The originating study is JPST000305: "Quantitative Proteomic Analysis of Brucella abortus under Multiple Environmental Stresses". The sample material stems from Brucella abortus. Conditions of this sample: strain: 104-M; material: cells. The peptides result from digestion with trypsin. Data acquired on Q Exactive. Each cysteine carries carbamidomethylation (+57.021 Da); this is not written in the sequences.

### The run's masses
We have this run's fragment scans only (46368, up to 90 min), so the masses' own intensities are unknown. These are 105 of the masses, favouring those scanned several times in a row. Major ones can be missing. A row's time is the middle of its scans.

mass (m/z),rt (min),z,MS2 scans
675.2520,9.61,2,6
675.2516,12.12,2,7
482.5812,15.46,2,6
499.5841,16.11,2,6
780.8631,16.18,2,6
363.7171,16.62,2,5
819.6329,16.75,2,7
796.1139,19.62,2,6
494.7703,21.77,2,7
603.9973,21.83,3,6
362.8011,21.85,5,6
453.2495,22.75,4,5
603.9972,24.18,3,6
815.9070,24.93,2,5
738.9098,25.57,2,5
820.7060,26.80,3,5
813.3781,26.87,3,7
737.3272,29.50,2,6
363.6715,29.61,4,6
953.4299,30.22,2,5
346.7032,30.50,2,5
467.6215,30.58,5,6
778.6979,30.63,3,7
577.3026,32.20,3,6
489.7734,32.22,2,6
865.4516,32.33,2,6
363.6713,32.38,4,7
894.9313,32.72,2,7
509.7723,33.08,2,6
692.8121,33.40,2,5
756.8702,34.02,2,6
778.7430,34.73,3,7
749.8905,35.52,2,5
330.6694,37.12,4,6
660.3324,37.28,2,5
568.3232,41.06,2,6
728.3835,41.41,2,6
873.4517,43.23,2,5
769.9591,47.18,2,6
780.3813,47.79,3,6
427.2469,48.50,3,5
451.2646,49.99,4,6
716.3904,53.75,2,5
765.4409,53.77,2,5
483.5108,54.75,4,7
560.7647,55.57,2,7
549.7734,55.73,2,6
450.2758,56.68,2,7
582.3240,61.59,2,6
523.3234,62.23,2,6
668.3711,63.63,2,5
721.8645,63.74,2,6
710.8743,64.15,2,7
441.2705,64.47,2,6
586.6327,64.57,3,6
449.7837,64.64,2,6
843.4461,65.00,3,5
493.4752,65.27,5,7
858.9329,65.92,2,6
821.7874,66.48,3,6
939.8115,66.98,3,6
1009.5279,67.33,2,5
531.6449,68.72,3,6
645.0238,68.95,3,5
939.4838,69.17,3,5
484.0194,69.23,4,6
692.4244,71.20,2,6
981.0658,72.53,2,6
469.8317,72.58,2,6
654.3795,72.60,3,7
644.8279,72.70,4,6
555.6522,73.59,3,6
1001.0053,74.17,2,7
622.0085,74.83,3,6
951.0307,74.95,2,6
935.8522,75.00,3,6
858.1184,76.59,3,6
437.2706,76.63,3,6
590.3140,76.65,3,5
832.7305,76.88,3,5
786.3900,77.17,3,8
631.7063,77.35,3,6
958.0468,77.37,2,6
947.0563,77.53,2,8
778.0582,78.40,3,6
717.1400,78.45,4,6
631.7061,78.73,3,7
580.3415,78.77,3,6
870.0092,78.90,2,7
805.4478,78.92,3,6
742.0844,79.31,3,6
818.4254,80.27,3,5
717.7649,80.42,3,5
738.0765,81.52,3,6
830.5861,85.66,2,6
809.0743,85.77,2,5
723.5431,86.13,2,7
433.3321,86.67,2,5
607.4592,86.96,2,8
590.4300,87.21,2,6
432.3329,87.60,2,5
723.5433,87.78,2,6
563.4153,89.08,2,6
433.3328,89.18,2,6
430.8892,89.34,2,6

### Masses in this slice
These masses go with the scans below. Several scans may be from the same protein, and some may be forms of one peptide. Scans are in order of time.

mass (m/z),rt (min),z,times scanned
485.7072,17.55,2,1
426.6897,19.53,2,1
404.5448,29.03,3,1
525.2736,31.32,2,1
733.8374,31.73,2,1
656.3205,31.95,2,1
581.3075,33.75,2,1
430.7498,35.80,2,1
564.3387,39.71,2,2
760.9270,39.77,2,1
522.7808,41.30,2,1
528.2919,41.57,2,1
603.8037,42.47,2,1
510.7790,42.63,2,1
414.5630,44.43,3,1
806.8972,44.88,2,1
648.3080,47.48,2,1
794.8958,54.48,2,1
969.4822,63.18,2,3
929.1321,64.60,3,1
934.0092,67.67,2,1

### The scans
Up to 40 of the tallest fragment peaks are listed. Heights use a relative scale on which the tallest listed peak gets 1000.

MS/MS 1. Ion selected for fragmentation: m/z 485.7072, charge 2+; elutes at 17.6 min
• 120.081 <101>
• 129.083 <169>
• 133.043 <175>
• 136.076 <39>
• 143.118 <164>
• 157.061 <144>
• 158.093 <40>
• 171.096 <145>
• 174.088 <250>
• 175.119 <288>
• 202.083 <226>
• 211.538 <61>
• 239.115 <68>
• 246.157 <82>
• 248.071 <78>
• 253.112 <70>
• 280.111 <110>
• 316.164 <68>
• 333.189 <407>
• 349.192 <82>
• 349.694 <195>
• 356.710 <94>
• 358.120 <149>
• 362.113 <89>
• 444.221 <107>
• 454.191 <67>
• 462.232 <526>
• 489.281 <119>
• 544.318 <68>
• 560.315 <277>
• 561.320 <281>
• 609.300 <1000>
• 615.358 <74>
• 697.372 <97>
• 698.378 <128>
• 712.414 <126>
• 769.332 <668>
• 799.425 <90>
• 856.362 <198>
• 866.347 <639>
Likeliest peptide: NSCFESAR (prob. 0.99)
Source protein: PyrC-2, dihydroorotase, multifunctional complex type (pyrC-2, Q577Z9)
Interpreted peaks:
mz,ion
609.300,y5
769.332,y6
462.232,y4
333.189,y3
175.119,y1
174.088,a2
202.083,b2
856.362,y7
133.043,imm. C(cam)
444.221,y4-H2O
120.081,imm. F
362.113,b3
246.157,y2
248.071,int SC
316.164,y3-NH3
158.093,y1-NH3

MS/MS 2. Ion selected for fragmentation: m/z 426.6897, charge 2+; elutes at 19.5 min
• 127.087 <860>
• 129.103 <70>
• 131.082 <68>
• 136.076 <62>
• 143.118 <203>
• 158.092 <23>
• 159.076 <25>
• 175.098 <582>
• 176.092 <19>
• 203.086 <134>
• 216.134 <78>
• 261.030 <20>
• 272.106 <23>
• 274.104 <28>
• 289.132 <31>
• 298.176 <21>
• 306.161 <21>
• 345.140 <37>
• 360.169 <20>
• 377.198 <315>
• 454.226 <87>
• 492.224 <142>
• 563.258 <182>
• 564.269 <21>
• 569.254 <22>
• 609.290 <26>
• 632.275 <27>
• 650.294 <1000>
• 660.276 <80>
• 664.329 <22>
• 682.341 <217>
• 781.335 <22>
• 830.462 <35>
Likeliest peptide: AMSADAMR (prob. 0.99)
Source protein: PyrC-2, dihydroorotase, multifunctional complex type (pyrC-2, Q577Z9)
Interpreted peaks:
mz,ion
650.294,y6
377.198,y3
563.258,y5
492.224,y4
203.086,b2
131.082,int SA-CO
345.140,int SADA
289.132,y2-NH3
274.104,int SAD
159.076,int SA
272.106,b3-H2O
158.092,y1-NH3
781.335,y7
306.161,y2
360.169,y3-NH3

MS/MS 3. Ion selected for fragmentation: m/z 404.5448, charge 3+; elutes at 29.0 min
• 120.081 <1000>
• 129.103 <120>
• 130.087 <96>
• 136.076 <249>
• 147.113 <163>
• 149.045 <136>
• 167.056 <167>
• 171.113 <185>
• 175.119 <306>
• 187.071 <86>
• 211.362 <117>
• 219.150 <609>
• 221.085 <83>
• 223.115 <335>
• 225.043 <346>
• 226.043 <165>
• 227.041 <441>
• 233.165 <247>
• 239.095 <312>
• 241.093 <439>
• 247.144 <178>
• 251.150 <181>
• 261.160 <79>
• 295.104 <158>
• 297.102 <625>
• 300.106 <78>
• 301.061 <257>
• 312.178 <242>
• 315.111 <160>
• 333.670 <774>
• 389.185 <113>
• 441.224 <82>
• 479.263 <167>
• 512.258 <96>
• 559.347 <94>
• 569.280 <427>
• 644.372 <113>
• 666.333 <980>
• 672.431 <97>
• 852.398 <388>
Likeliest peptide: VFIGEPGAEHR (prob. 0.99)
Source protein: PyrC-2, dihydroorotase, multifunctional complex type (pyrC-2, Q577Z9)
Interpreted peaks:
mz,ion
120.081,imm. F
666.333,y6
333.670,y6(2+)
219.150,a2
569.280,y5
852.398,y8
175.119,y1
233.165,int FI-CO
312.178,y2
171.113,int IG
247.144,b2
389.185,y7-H2O(2+)
512.258,y4
187.071,int GE
441.224,y3
261.160,int FI

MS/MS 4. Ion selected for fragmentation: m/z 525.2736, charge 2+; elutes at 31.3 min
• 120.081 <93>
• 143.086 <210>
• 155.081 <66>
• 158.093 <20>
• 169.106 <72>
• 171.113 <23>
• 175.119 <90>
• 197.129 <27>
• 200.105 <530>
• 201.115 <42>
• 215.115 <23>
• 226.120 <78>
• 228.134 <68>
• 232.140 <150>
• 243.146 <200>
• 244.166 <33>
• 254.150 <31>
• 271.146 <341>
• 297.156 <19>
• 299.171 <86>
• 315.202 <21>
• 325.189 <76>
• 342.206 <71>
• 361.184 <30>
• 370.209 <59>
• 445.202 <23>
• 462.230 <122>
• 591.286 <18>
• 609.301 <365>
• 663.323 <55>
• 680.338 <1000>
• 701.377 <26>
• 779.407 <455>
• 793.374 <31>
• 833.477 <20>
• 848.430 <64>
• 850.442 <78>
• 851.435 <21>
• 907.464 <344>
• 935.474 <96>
Likeliest peptide: AAGAVAFTEGR (prob. 0.99)
Source protein: PyrC-2, dihydroorotase, multifunctional complex type (pyrC-2, Q577Z9)
Interpreted peaks:
mz,ion
680.338,y6
200.105,b3
779.407,y7
609.301,y5
907.464,y9
232.140,y2
462.230,y4
120.081,imm. F
175.119,y1
299.171,int AGAV
850.442,y8
228.134,int GAV
370.209,b5
361.184,y3
171.113,int AV
445.202,y4-NH3
215.115,y2-NH3
158.093,y1-NH3
591.286,y5-H2O

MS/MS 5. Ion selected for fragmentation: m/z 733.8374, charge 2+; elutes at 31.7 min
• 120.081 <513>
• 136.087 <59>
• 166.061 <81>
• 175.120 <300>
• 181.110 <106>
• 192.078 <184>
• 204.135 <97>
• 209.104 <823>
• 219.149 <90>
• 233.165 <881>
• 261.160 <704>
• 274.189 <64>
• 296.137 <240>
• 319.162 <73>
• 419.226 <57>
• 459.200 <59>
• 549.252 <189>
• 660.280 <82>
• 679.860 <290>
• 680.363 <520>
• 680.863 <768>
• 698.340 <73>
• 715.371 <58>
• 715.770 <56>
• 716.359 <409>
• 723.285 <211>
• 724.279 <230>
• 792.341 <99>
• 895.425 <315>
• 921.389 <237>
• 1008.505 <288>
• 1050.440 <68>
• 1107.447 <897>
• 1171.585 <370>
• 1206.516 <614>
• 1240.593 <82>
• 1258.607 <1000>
Likeliest peptide: IFVGEEDQTEDGK (prob. 0.99)
Source protein: Uncharacterized protein (BruAb2_0413, Q578U2)
Interpreted peaks:
mz,ion
1107.447,y10
233.165,a2
261.160,b2
1206.516,y11
120.081,imm. F
921.389,y8
549.252,y5
792.341,y7
204.135,y2
660.280,y6-NH3
319.162,y3
Probable co-eluting peptide: AHSYINTYNVER, 2+, precursor 733.86. Ions: y1 175.120, b2 209.104, b3 296.137, b4 459.200, y7 895.425, y9 1171.585, y10 1258.607

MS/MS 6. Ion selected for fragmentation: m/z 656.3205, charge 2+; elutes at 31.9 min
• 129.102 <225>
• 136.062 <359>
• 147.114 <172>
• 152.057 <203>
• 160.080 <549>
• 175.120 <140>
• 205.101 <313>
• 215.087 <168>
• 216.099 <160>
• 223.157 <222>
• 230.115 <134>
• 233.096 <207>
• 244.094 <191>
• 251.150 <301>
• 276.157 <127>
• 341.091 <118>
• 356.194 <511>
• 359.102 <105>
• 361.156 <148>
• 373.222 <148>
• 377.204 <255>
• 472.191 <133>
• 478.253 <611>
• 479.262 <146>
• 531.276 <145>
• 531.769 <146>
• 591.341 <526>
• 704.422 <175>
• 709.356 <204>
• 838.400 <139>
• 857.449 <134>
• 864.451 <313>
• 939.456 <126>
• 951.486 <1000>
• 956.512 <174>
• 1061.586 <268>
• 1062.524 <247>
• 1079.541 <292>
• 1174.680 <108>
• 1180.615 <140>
Likeliest peptide: MTQSCLITTEK (prob. 0.99)
Source protein: Uncharacterized protein (BruAb2_0413, Q578U2)
Interpreted peaks:
mz,ion
951.486,y8
478.253,y4
591.341,y5
864.451,y7
205.101,a2
1079.541,y9
377.204,y3
1062.524,y9-NH3
129.102,y1-H2O
233.096,b2
704.422,y6
147.114,y1
215.087,b2-H2O
216.099,int QS
361.156,b3
531.276,y9-H2O(2+)
230.115,int TQ
276.157,y2

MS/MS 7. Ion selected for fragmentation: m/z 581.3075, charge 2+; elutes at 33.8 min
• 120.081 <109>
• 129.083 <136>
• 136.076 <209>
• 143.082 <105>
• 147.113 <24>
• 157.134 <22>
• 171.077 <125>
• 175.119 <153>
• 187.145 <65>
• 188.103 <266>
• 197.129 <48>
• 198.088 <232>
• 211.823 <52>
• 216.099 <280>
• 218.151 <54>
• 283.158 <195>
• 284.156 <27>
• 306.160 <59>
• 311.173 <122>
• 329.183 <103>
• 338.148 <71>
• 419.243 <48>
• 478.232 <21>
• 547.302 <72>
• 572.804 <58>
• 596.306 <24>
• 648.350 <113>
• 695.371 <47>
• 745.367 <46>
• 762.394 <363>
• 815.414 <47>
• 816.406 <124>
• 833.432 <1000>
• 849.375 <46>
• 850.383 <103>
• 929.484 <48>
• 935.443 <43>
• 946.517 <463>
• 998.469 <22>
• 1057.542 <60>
Likeliest peptide: NTIANTQIMR (prob. 0.99)
Source protein: PyrC-2, dihydroorotase, multifunctional complex type (pyrC-2, Q577Z9)
Interpreted peaks:
mz,ion
833.432,y7
946.517,y8
762.394,y6
216.099,b2
188.103,a2
198.088,b2-H2O
175.119,y1
816.406,y7-NH3
311.173,b3-H2O
648.350,y5
329.183,b3
547.302,y4
306.160,y2
419.243,y3
929.484,y8-NH3
815.414,y7-H2O
745.367,y6-NH3

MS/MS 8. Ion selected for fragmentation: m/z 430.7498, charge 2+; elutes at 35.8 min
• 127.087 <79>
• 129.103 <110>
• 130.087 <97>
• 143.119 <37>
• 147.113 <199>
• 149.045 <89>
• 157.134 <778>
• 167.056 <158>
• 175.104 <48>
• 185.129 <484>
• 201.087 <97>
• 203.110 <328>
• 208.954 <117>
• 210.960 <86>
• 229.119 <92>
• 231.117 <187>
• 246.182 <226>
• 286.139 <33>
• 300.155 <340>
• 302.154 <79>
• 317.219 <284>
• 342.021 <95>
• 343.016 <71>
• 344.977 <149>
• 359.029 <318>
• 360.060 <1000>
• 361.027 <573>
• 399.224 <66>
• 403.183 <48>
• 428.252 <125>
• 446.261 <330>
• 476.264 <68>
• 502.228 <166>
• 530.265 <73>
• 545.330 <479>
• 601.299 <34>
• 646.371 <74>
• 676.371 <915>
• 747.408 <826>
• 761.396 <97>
Likeliest peptide: LAMVEAVK (prob. 0.99)
Source protein: PyrC-2, dihydroorotase, multifunctional complex type (pyrC-2, Q577Z9)
Interpreted peaks:
mz,ion
676.371,y6
747.408,y7
157.134,a2
185.129,b2
545.330,y5
300.155,int VEA
446.261,y4
317.219,y3
246.182,y2
147.113,y1
231.117,int MV
428.252,y4-H2O
129.103,y1-H2O
201.087,int EA
130.087,y1-NH3
229.119,int VE
302.154,int AMV
399.224,int VEAV

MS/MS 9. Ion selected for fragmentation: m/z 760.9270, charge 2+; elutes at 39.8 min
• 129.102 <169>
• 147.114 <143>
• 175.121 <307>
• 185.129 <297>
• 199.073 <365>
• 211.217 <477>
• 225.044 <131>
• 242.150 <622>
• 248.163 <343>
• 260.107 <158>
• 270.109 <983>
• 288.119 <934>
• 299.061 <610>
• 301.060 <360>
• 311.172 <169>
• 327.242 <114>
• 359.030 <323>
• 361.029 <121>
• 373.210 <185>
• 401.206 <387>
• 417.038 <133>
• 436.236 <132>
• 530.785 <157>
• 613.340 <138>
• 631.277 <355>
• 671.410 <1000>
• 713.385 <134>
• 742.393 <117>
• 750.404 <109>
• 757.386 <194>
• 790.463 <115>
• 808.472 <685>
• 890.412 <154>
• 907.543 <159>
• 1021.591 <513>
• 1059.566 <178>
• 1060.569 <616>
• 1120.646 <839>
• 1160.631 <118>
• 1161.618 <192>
Likeliest peptide: DTAIVNVHPAAAITK (prob. 0.99)
Source protein: PyrC-2, dihydroorotase, multifunctional complex type (pyrC-2, Q577Z9)
Interpreted peaks:
mz,ion
671.410,y7
270.109,b3-H2O
288.119,b3
1120.646,y11
808.472,y8
1021.591,y10
401.206,b4
199.073,b2-H2O
248.163,y2
185.129,int AI
373.210,a4
129.102,y1-H2O
311.172,int PAAA
907.543,y9
147.114,y1
713.385,b7
1160.631,b12
790.463,y8-H2O

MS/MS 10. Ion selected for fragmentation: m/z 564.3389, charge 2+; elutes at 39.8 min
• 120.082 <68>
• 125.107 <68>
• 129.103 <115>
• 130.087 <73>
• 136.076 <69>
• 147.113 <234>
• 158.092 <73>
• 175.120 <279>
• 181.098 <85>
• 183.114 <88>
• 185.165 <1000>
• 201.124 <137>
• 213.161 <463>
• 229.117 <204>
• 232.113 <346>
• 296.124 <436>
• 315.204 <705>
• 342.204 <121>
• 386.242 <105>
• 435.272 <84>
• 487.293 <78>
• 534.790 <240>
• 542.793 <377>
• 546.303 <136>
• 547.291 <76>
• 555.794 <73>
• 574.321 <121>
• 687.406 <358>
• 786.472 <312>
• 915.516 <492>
Likeliest peptide: LVEVLSTAPAK (prob. 0.99)
Source protein: PyrC-2, dihydroorotase, multifunctional complex type (pyrC-2, Q577Z9)
Interpreted peaks:
mz,ion
185.165,a2
315.204,y3
915.516,y9
213.161,b2
687.406,y7
786.472,y8
147.113,y1
229.117,int VE
201.124,y2-NH3
342.204,b3
574.321,y6
129.103,y1-H2O
386.242,y4
487.293,y5
130.087,y1-NH3

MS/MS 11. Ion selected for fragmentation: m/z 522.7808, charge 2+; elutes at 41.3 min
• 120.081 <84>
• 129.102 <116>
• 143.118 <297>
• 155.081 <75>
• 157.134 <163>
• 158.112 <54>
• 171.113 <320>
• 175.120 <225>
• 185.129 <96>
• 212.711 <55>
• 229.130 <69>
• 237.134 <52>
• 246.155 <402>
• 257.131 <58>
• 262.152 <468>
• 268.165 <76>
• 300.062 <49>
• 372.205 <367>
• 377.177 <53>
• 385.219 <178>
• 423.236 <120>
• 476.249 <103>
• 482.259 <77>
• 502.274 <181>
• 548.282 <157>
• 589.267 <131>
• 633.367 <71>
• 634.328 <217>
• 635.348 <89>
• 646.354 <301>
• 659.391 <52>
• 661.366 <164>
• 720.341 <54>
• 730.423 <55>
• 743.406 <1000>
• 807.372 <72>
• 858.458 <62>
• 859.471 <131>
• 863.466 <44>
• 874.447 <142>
Likeliest peptide: AVMPGLVDSR (prob. 0.99)
Source protein: PyrC-2, dihydroorotase, multifunctional complex type (pyrC-2, Q577Z9)
Interpreted peaks:
mz,ion
743.406,y7
262.152,y2
372.205,y7(2+)
171.113,b2
646.354,y6
143.118,a2
175.120,y1
874.447,y8
476.249,y4
482.259,int PGLVD
268.165,int PGL
155.081,int PG
377.177,y3

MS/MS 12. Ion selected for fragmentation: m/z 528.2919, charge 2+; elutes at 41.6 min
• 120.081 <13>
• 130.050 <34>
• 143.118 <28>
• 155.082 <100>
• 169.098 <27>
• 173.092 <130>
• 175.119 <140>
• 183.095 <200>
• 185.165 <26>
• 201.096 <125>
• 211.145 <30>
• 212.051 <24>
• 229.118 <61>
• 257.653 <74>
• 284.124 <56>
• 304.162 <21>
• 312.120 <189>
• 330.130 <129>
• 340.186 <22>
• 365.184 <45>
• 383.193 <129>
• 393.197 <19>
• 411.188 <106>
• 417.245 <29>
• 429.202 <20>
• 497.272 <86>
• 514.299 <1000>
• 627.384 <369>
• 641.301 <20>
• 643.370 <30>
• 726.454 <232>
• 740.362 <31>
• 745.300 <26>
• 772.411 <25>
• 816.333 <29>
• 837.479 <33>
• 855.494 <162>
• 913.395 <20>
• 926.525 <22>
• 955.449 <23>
Likeliest peptide: EAEVIPLER (prob. 0.99)
Source protein: PyrC-2, dihydroorotase, multifunctional complex type (pyrC-2, Q577Z9)
Interpreted peaks:
mz,ion
514.299,y4
627.384,y5
726.454,y6
312.120,b3-H2O
855.494,y7
175.119,y1
173.092,a2
330.130,b3
411.188,b4-H2O
497.272,y4-NH3
257.653,y4(2+)
229.118,int EV
837.479,y7-H2O
211.145,int IP
417.245,y3
926.525,y8
340.186,int PLE
304.162,y2
429.202,b4

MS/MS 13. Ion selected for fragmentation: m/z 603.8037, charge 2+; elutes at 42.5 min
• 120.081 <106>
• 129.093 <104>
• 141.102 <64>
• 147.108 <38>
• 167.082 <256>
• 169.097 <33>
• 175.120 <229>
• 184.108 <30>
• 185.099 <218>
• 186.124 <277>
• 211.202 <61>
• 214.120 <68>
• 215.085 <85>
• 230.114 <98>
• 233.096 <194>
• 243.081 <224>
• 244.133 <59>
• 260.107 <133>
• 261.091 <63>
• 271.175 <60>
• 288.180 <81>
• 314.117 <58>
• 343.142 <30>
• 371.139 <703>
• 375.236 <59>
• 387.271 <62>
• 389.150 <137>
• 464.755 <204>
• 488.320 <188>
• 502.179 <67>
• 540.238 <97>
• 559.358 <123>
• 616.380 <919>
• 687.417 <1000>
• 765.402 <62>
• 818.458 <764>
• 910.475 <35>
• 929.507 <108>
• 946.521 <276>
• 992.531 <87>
Likeliest peptide: EMQMAGATVLR (prob. 0.99)
Source protein: Uncharacterized protein (BruAb2_0413, Q578U2)
Interpreted peaks:
mz,ion
687.417,y7
616.380,y6
818.458,y8
371.139,b3-H2O
946.521,y9
175.120,y1
243.081,b2-H2O
464.755,y9-H2O(2+)
233.096,a2
488.320,y4
389.150,b3
260.107,int MQ
559.358,y5
230.114,int GAT
502.179,b4-H2O
261.091,b2
387.271,y3
271.175,y2-NH3

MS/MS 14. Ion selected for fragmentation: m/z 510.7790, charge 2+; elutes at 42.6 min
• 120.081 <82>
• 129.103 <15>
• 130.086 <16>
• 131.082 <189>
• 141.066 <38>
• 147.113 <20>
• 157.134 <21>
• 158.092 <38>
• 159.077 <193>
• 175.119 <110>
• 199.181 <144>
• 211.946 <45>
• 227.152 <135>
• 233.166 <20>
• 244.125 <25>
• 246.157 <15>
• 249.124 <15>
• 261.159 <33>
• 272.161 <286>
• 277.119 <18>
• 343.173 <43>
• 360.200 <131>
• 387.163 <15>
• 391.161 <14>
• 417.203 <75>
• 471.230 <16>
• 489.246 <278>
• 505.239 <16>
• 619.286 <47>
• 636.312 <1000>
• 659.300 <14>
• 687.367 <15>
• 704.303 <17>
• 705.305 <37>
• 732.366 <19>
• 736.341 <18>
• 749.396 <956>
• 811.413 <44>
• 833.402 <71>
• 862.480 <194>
Likeliest peptide: SAILFENAR (prob. 0.99)
Source protein: PyrC-2, dihydroorotase, multifunctional complex type (pyrC-2, Q577Z9)
Interpreted peaks:
mz,ion
636.312,y5
749.396,y6
272.161,b3
489.246,y4
862.480,y7
159.077,b2
131.082,a2
360.200,y3
175.119,y1
120.081,imm. F
619.286,y5-NH3
343.173,y3-NH3
141.066,b2-H2O
158.092,y1-NH3
261.159,int LF
233.166,int LF-CO
732.366,y6-NH3
277.119,int FE
471.230,y4-H2O
249.124,int FE-CO
246.157,y2
391.161,int FEN

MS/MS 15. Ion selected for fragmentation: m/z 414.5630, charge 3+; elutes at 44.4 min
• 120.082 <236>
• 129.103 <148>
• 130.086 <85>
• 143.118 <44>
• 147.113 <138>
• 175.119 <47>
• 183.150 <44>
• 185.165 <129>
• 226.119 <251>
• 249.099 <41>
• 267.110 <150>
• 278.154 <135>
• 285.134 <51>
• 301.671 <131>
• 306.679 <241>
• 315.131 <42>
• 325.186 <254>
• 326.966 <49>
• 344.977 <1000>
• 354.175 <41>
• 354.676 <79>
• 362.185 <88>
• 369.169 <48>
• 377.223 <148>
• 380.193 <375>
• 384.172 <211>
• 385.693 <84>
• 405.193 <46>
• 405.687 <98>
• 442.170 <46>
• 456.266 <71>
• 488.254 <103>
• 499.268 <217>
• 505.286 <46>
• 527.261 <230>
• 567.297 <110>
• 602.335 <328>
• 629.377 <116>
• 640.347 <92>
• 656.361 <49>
Likeliest peptide: IEHFIPQVMK (prob. 0.99)
Source protein: Uncharacterized protein (BruAb2_0413, Q578U2)
Interpreted peaks:
mz,ion
380.193,b3
602.335,y5
325.186,int PQV
120.082,imm. F
527.261,b4
499.268,a4
129.103,y1-H2O
377.223,y3
147.113,y1
278.154,y2
301.671,y5(2+)
488.254,y4-NH3
640.347,b5
362.185,b3-H2O
130.086,y1-NH3
505.286,y4

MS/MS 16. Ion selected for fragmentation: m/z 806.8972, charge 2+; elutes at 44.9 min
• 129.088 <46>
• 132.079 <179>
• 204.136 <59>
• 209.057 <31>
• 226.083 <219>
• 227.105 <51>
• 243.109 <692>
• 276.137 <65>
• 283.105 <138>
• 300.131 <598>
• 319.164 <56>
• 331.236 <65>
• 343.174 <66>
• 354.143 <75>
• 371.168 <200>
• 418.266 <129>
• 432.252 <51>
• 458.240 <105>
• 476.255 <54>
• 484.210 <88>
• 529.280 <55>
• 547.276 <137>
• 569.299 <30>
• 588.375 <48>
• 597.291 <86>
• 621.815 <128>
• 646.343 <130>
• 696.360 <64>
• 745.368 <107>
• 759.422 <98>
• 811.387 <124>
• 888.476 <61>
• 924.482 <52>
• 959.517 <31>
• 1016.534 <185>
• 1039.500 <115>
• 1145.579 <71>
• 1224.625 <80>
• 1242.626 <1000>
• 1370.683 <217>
Likeliest peptide: NQGAPEGAEIVDLDGK (prob. 0.99)
Source protein: PyrC-2, dihydroorotase, multifunctional complex type (pyrC-2, Q577Z9)
Interpreted peaks:
mz,ion
1242.626,y12
243.109,b2
300.131,b3
226.083,b2-NH3
1370.683,y14
371.168,b4
1016.534,y10
283.105,b3-NH3
547.276,y5
646.343,y6
621.815,y12(2+)
759.422,y7
484.210,int PEGAE
597.291,int PEGAEI
1224.625,y12-H2O
354.143,b4-NH3
1145.579,y11
343.174,a4
888.476,y8
204.136,y2
319.164,y3
227.105,int PE
432.252,y4
959.517,y9

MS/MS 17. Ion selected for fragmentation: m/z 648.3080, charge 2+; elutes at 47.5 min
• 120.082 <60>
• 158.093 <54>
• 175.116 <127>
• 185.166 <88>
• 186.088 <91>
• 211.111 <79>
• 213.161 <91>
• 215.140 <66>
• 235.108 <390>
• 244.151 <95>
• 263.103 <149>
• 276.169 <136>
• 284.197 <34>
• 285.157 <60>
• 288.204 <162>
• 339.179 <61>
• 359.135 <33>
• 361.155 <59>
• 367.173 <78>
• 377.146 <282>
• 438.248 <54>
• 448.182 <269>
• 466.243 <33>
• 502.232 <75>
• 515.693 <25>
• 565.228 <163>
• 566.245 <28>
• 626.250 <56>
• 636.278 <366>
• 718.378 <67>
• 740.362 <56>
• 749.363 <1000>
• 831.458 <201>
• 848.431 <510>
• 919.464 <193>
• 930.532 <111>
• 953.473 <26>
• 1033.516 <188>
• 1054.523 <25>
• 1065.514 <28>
Likeliest peptide: DFNAVIACETR (prob. 0.99)
Source protein: PyrC-2, dihydroorotase, multifunctional complex type (pyrC-2, Q577Z9)
Interpreted peaks:
mz,ion
749.363,y6
848.431,y7
235.108,a2
636.278,y5
377.146,b3
448.182,b4
919.464,y8
1033.516,y9
263.103,b2
276.169,y2
186.088,int NA
213.161,int VI
185.166,int VI-CO
285.157,int NAV
120.082,imm. F
158.093,y1-NH3
284.197,int AVI
359.135,b3-H2O
Probable co-eluting peptide: TGAHVLSLDDLR, 2+, precursor 648.85. Ions: y2 288.204, b4 367.173, b5 466.243, y6 718.378, y7 831.458, y8 930.532

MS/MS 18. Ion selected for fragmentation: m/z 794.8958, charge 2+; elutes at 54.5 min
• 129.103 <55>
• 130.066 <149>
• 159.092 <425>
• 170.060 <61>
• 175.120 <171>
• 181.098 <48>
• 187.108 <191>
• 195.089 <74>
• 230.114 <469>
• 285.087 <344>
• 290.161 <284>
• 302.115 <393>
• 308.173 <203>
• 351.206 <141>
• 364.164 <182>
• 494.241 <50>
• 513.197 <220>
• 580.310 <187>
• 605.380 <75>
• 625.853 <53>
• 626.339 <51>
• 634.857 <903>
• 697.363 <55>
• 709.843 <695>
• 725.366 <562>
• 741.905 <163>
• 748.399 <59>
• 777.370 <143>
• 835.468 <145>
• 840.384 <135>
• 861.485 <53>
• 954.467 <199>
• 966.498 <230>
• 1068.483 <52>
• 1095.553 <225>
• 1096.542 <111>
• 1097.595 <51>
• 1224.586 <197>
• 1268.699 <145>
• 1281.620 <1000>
Likeliest peptide: GLHGEEMTEFGLLR (prob. 0.99)
Source protein: PyrC-2, dihydroorotase, multifunctional complex type (pyrC-2, Q577Z9)
Interpreted peaks:
mz,ion
1281.620,y11
709.843,y12(2+)
290.161,b3-H2O
1095.553,y9
308.173,b3
1224.586,y10
175.120,y1
835.468,y7
605.380,y5
494.241,b5

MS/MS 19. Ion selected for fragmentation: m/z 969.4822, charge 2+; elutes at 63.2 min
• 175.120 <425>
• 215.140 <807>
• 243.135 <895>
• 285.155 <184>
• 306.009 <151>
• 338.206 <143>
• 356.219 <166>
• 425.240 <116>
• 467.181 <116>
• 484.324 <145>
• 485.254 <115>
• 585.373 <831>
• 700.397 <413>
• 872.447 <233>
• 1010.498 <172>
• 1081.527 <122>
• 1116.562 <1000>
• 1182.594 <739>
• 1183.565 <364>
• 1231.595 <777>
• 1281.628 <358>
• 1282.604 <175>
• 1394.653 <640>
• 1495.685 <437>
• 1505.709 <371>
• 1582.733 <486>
Likeliest peptide: unassigned

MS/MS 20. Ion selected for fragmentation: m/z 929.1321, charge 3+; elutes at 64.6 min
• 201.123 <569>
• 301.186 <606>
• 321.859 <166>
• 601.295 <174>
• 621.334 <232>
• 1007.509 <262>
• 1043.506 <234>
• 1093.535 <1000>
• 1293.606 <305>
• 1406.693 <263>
Likeliest peptide: DLGTNVTAGVSINHLSLNENDIGEFR (prob. 0.60); alternatively none of these (prob. 0.40)
Source protein: PyrC-2, dihydroorotase, multifunctional complex type (pyrC-2, Q577Z9), if the peptide is right
Interpreted peaks:
mz,ion
1093.535,y20(2+)
201.123,a2
1293.606,y11
1406.693,y12
1007.509,y18(2+)
621.334,y5

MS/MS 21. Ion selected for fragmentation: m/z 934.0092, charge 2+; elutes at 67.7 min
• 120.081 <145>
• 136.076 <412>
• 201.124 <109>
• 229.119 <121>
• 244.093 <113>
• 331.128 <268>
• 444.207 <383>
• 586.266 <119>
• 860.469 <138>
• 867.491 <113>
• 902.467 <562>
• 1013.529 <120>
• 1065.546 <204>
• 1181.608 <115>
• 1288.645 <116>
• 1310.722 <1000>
Likeliest peptide: LSQDLPTVIEIVDAPEK (prob. 0.60); alternatively none of these (prob. 0.40)
Source protein: Uncharacterized protein (BruAb2_0413, Q578U2), if the peptide is right
Interpreted peaks:
mz,ion
1310.722,y12
444.207,b4
201.124,b2

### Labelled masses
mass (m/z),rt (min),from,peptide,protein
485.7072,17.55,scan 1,NSCFESAR,pyrC-2
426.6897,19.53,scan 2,AMSADAMR,pyrC-2
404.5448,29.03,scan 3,VFIGEPGAEHR,pyrC-2
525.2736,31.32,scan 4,AAGAVAFTEGR,pyrC-2
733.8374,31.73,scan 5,IFVGEEDQTEDGK,Uncharacterized protein (Q578U2)
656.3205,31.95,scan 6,MTQSCLITTEK,Uncharacterized protein (Q578U2)
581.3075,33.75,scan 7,NTIANTQIMR,pyrC-2
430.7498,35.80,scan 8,LAMVEAVK,pyrC-2
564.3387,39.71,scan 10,LVEVLSTAPAK,pyrC-2
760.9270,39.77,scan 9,DTAIVNVHPAAAITK,pyrC-2
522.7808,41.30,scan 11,AVMPGLVDSR,pyrC-2
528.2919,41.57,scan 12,EAEVIPLER,pyrC-2
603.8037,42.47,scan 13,EMQMAGATVLR,Uncharacterized protein (Q578U2)
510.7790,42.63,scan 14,SAILFENAR,pyrC-2
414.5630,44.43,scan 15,IEHFIPQVMK,Uncharacterized protein (Q578U2)
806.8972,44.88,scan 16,NQGAPEGAEIVDLDGK,pyrC-2
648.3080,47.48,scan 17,DFNAVIACETR,pyrC-2
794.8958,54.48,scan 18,GLHGEEMTEFGLLR,pyrC-2
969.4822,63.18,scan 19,not assigned,-
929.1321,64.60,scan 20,DLGTNVTAGVSINHLSLNENDIGEFR (uncertain),"pyrC-2, if the peptide is right"
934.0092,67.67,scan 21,LSQDLPTVIEIVDAPEK (uncertain),"Uncharacterized protein (Q578U2), if the peptide is right"

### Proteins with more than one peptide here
- Scans 1, 2, 3, 4, 7, 8, 9, 10, 11, 12, 14, 16, 17 and 18: 14 peptides of PyrC-2, dihydroorotase, multifunctional complex type (pyrC-2, Q577Z9). These scans cover residues 2-10, 40-76, 119-168, 176-186, 213-221, 241-248, 293-300, 354-364 and 403-410 of its 428 residues. Scan 20 may belong here too.
- Scans 5, 6, 13 and 15: 4 peptides of Uncharacterized protein (BruAb2_0413, Q578U2). These scans cover residues 12-24, 36-46 and 82-102 of its 119 residues. Scan 21 may belong here too.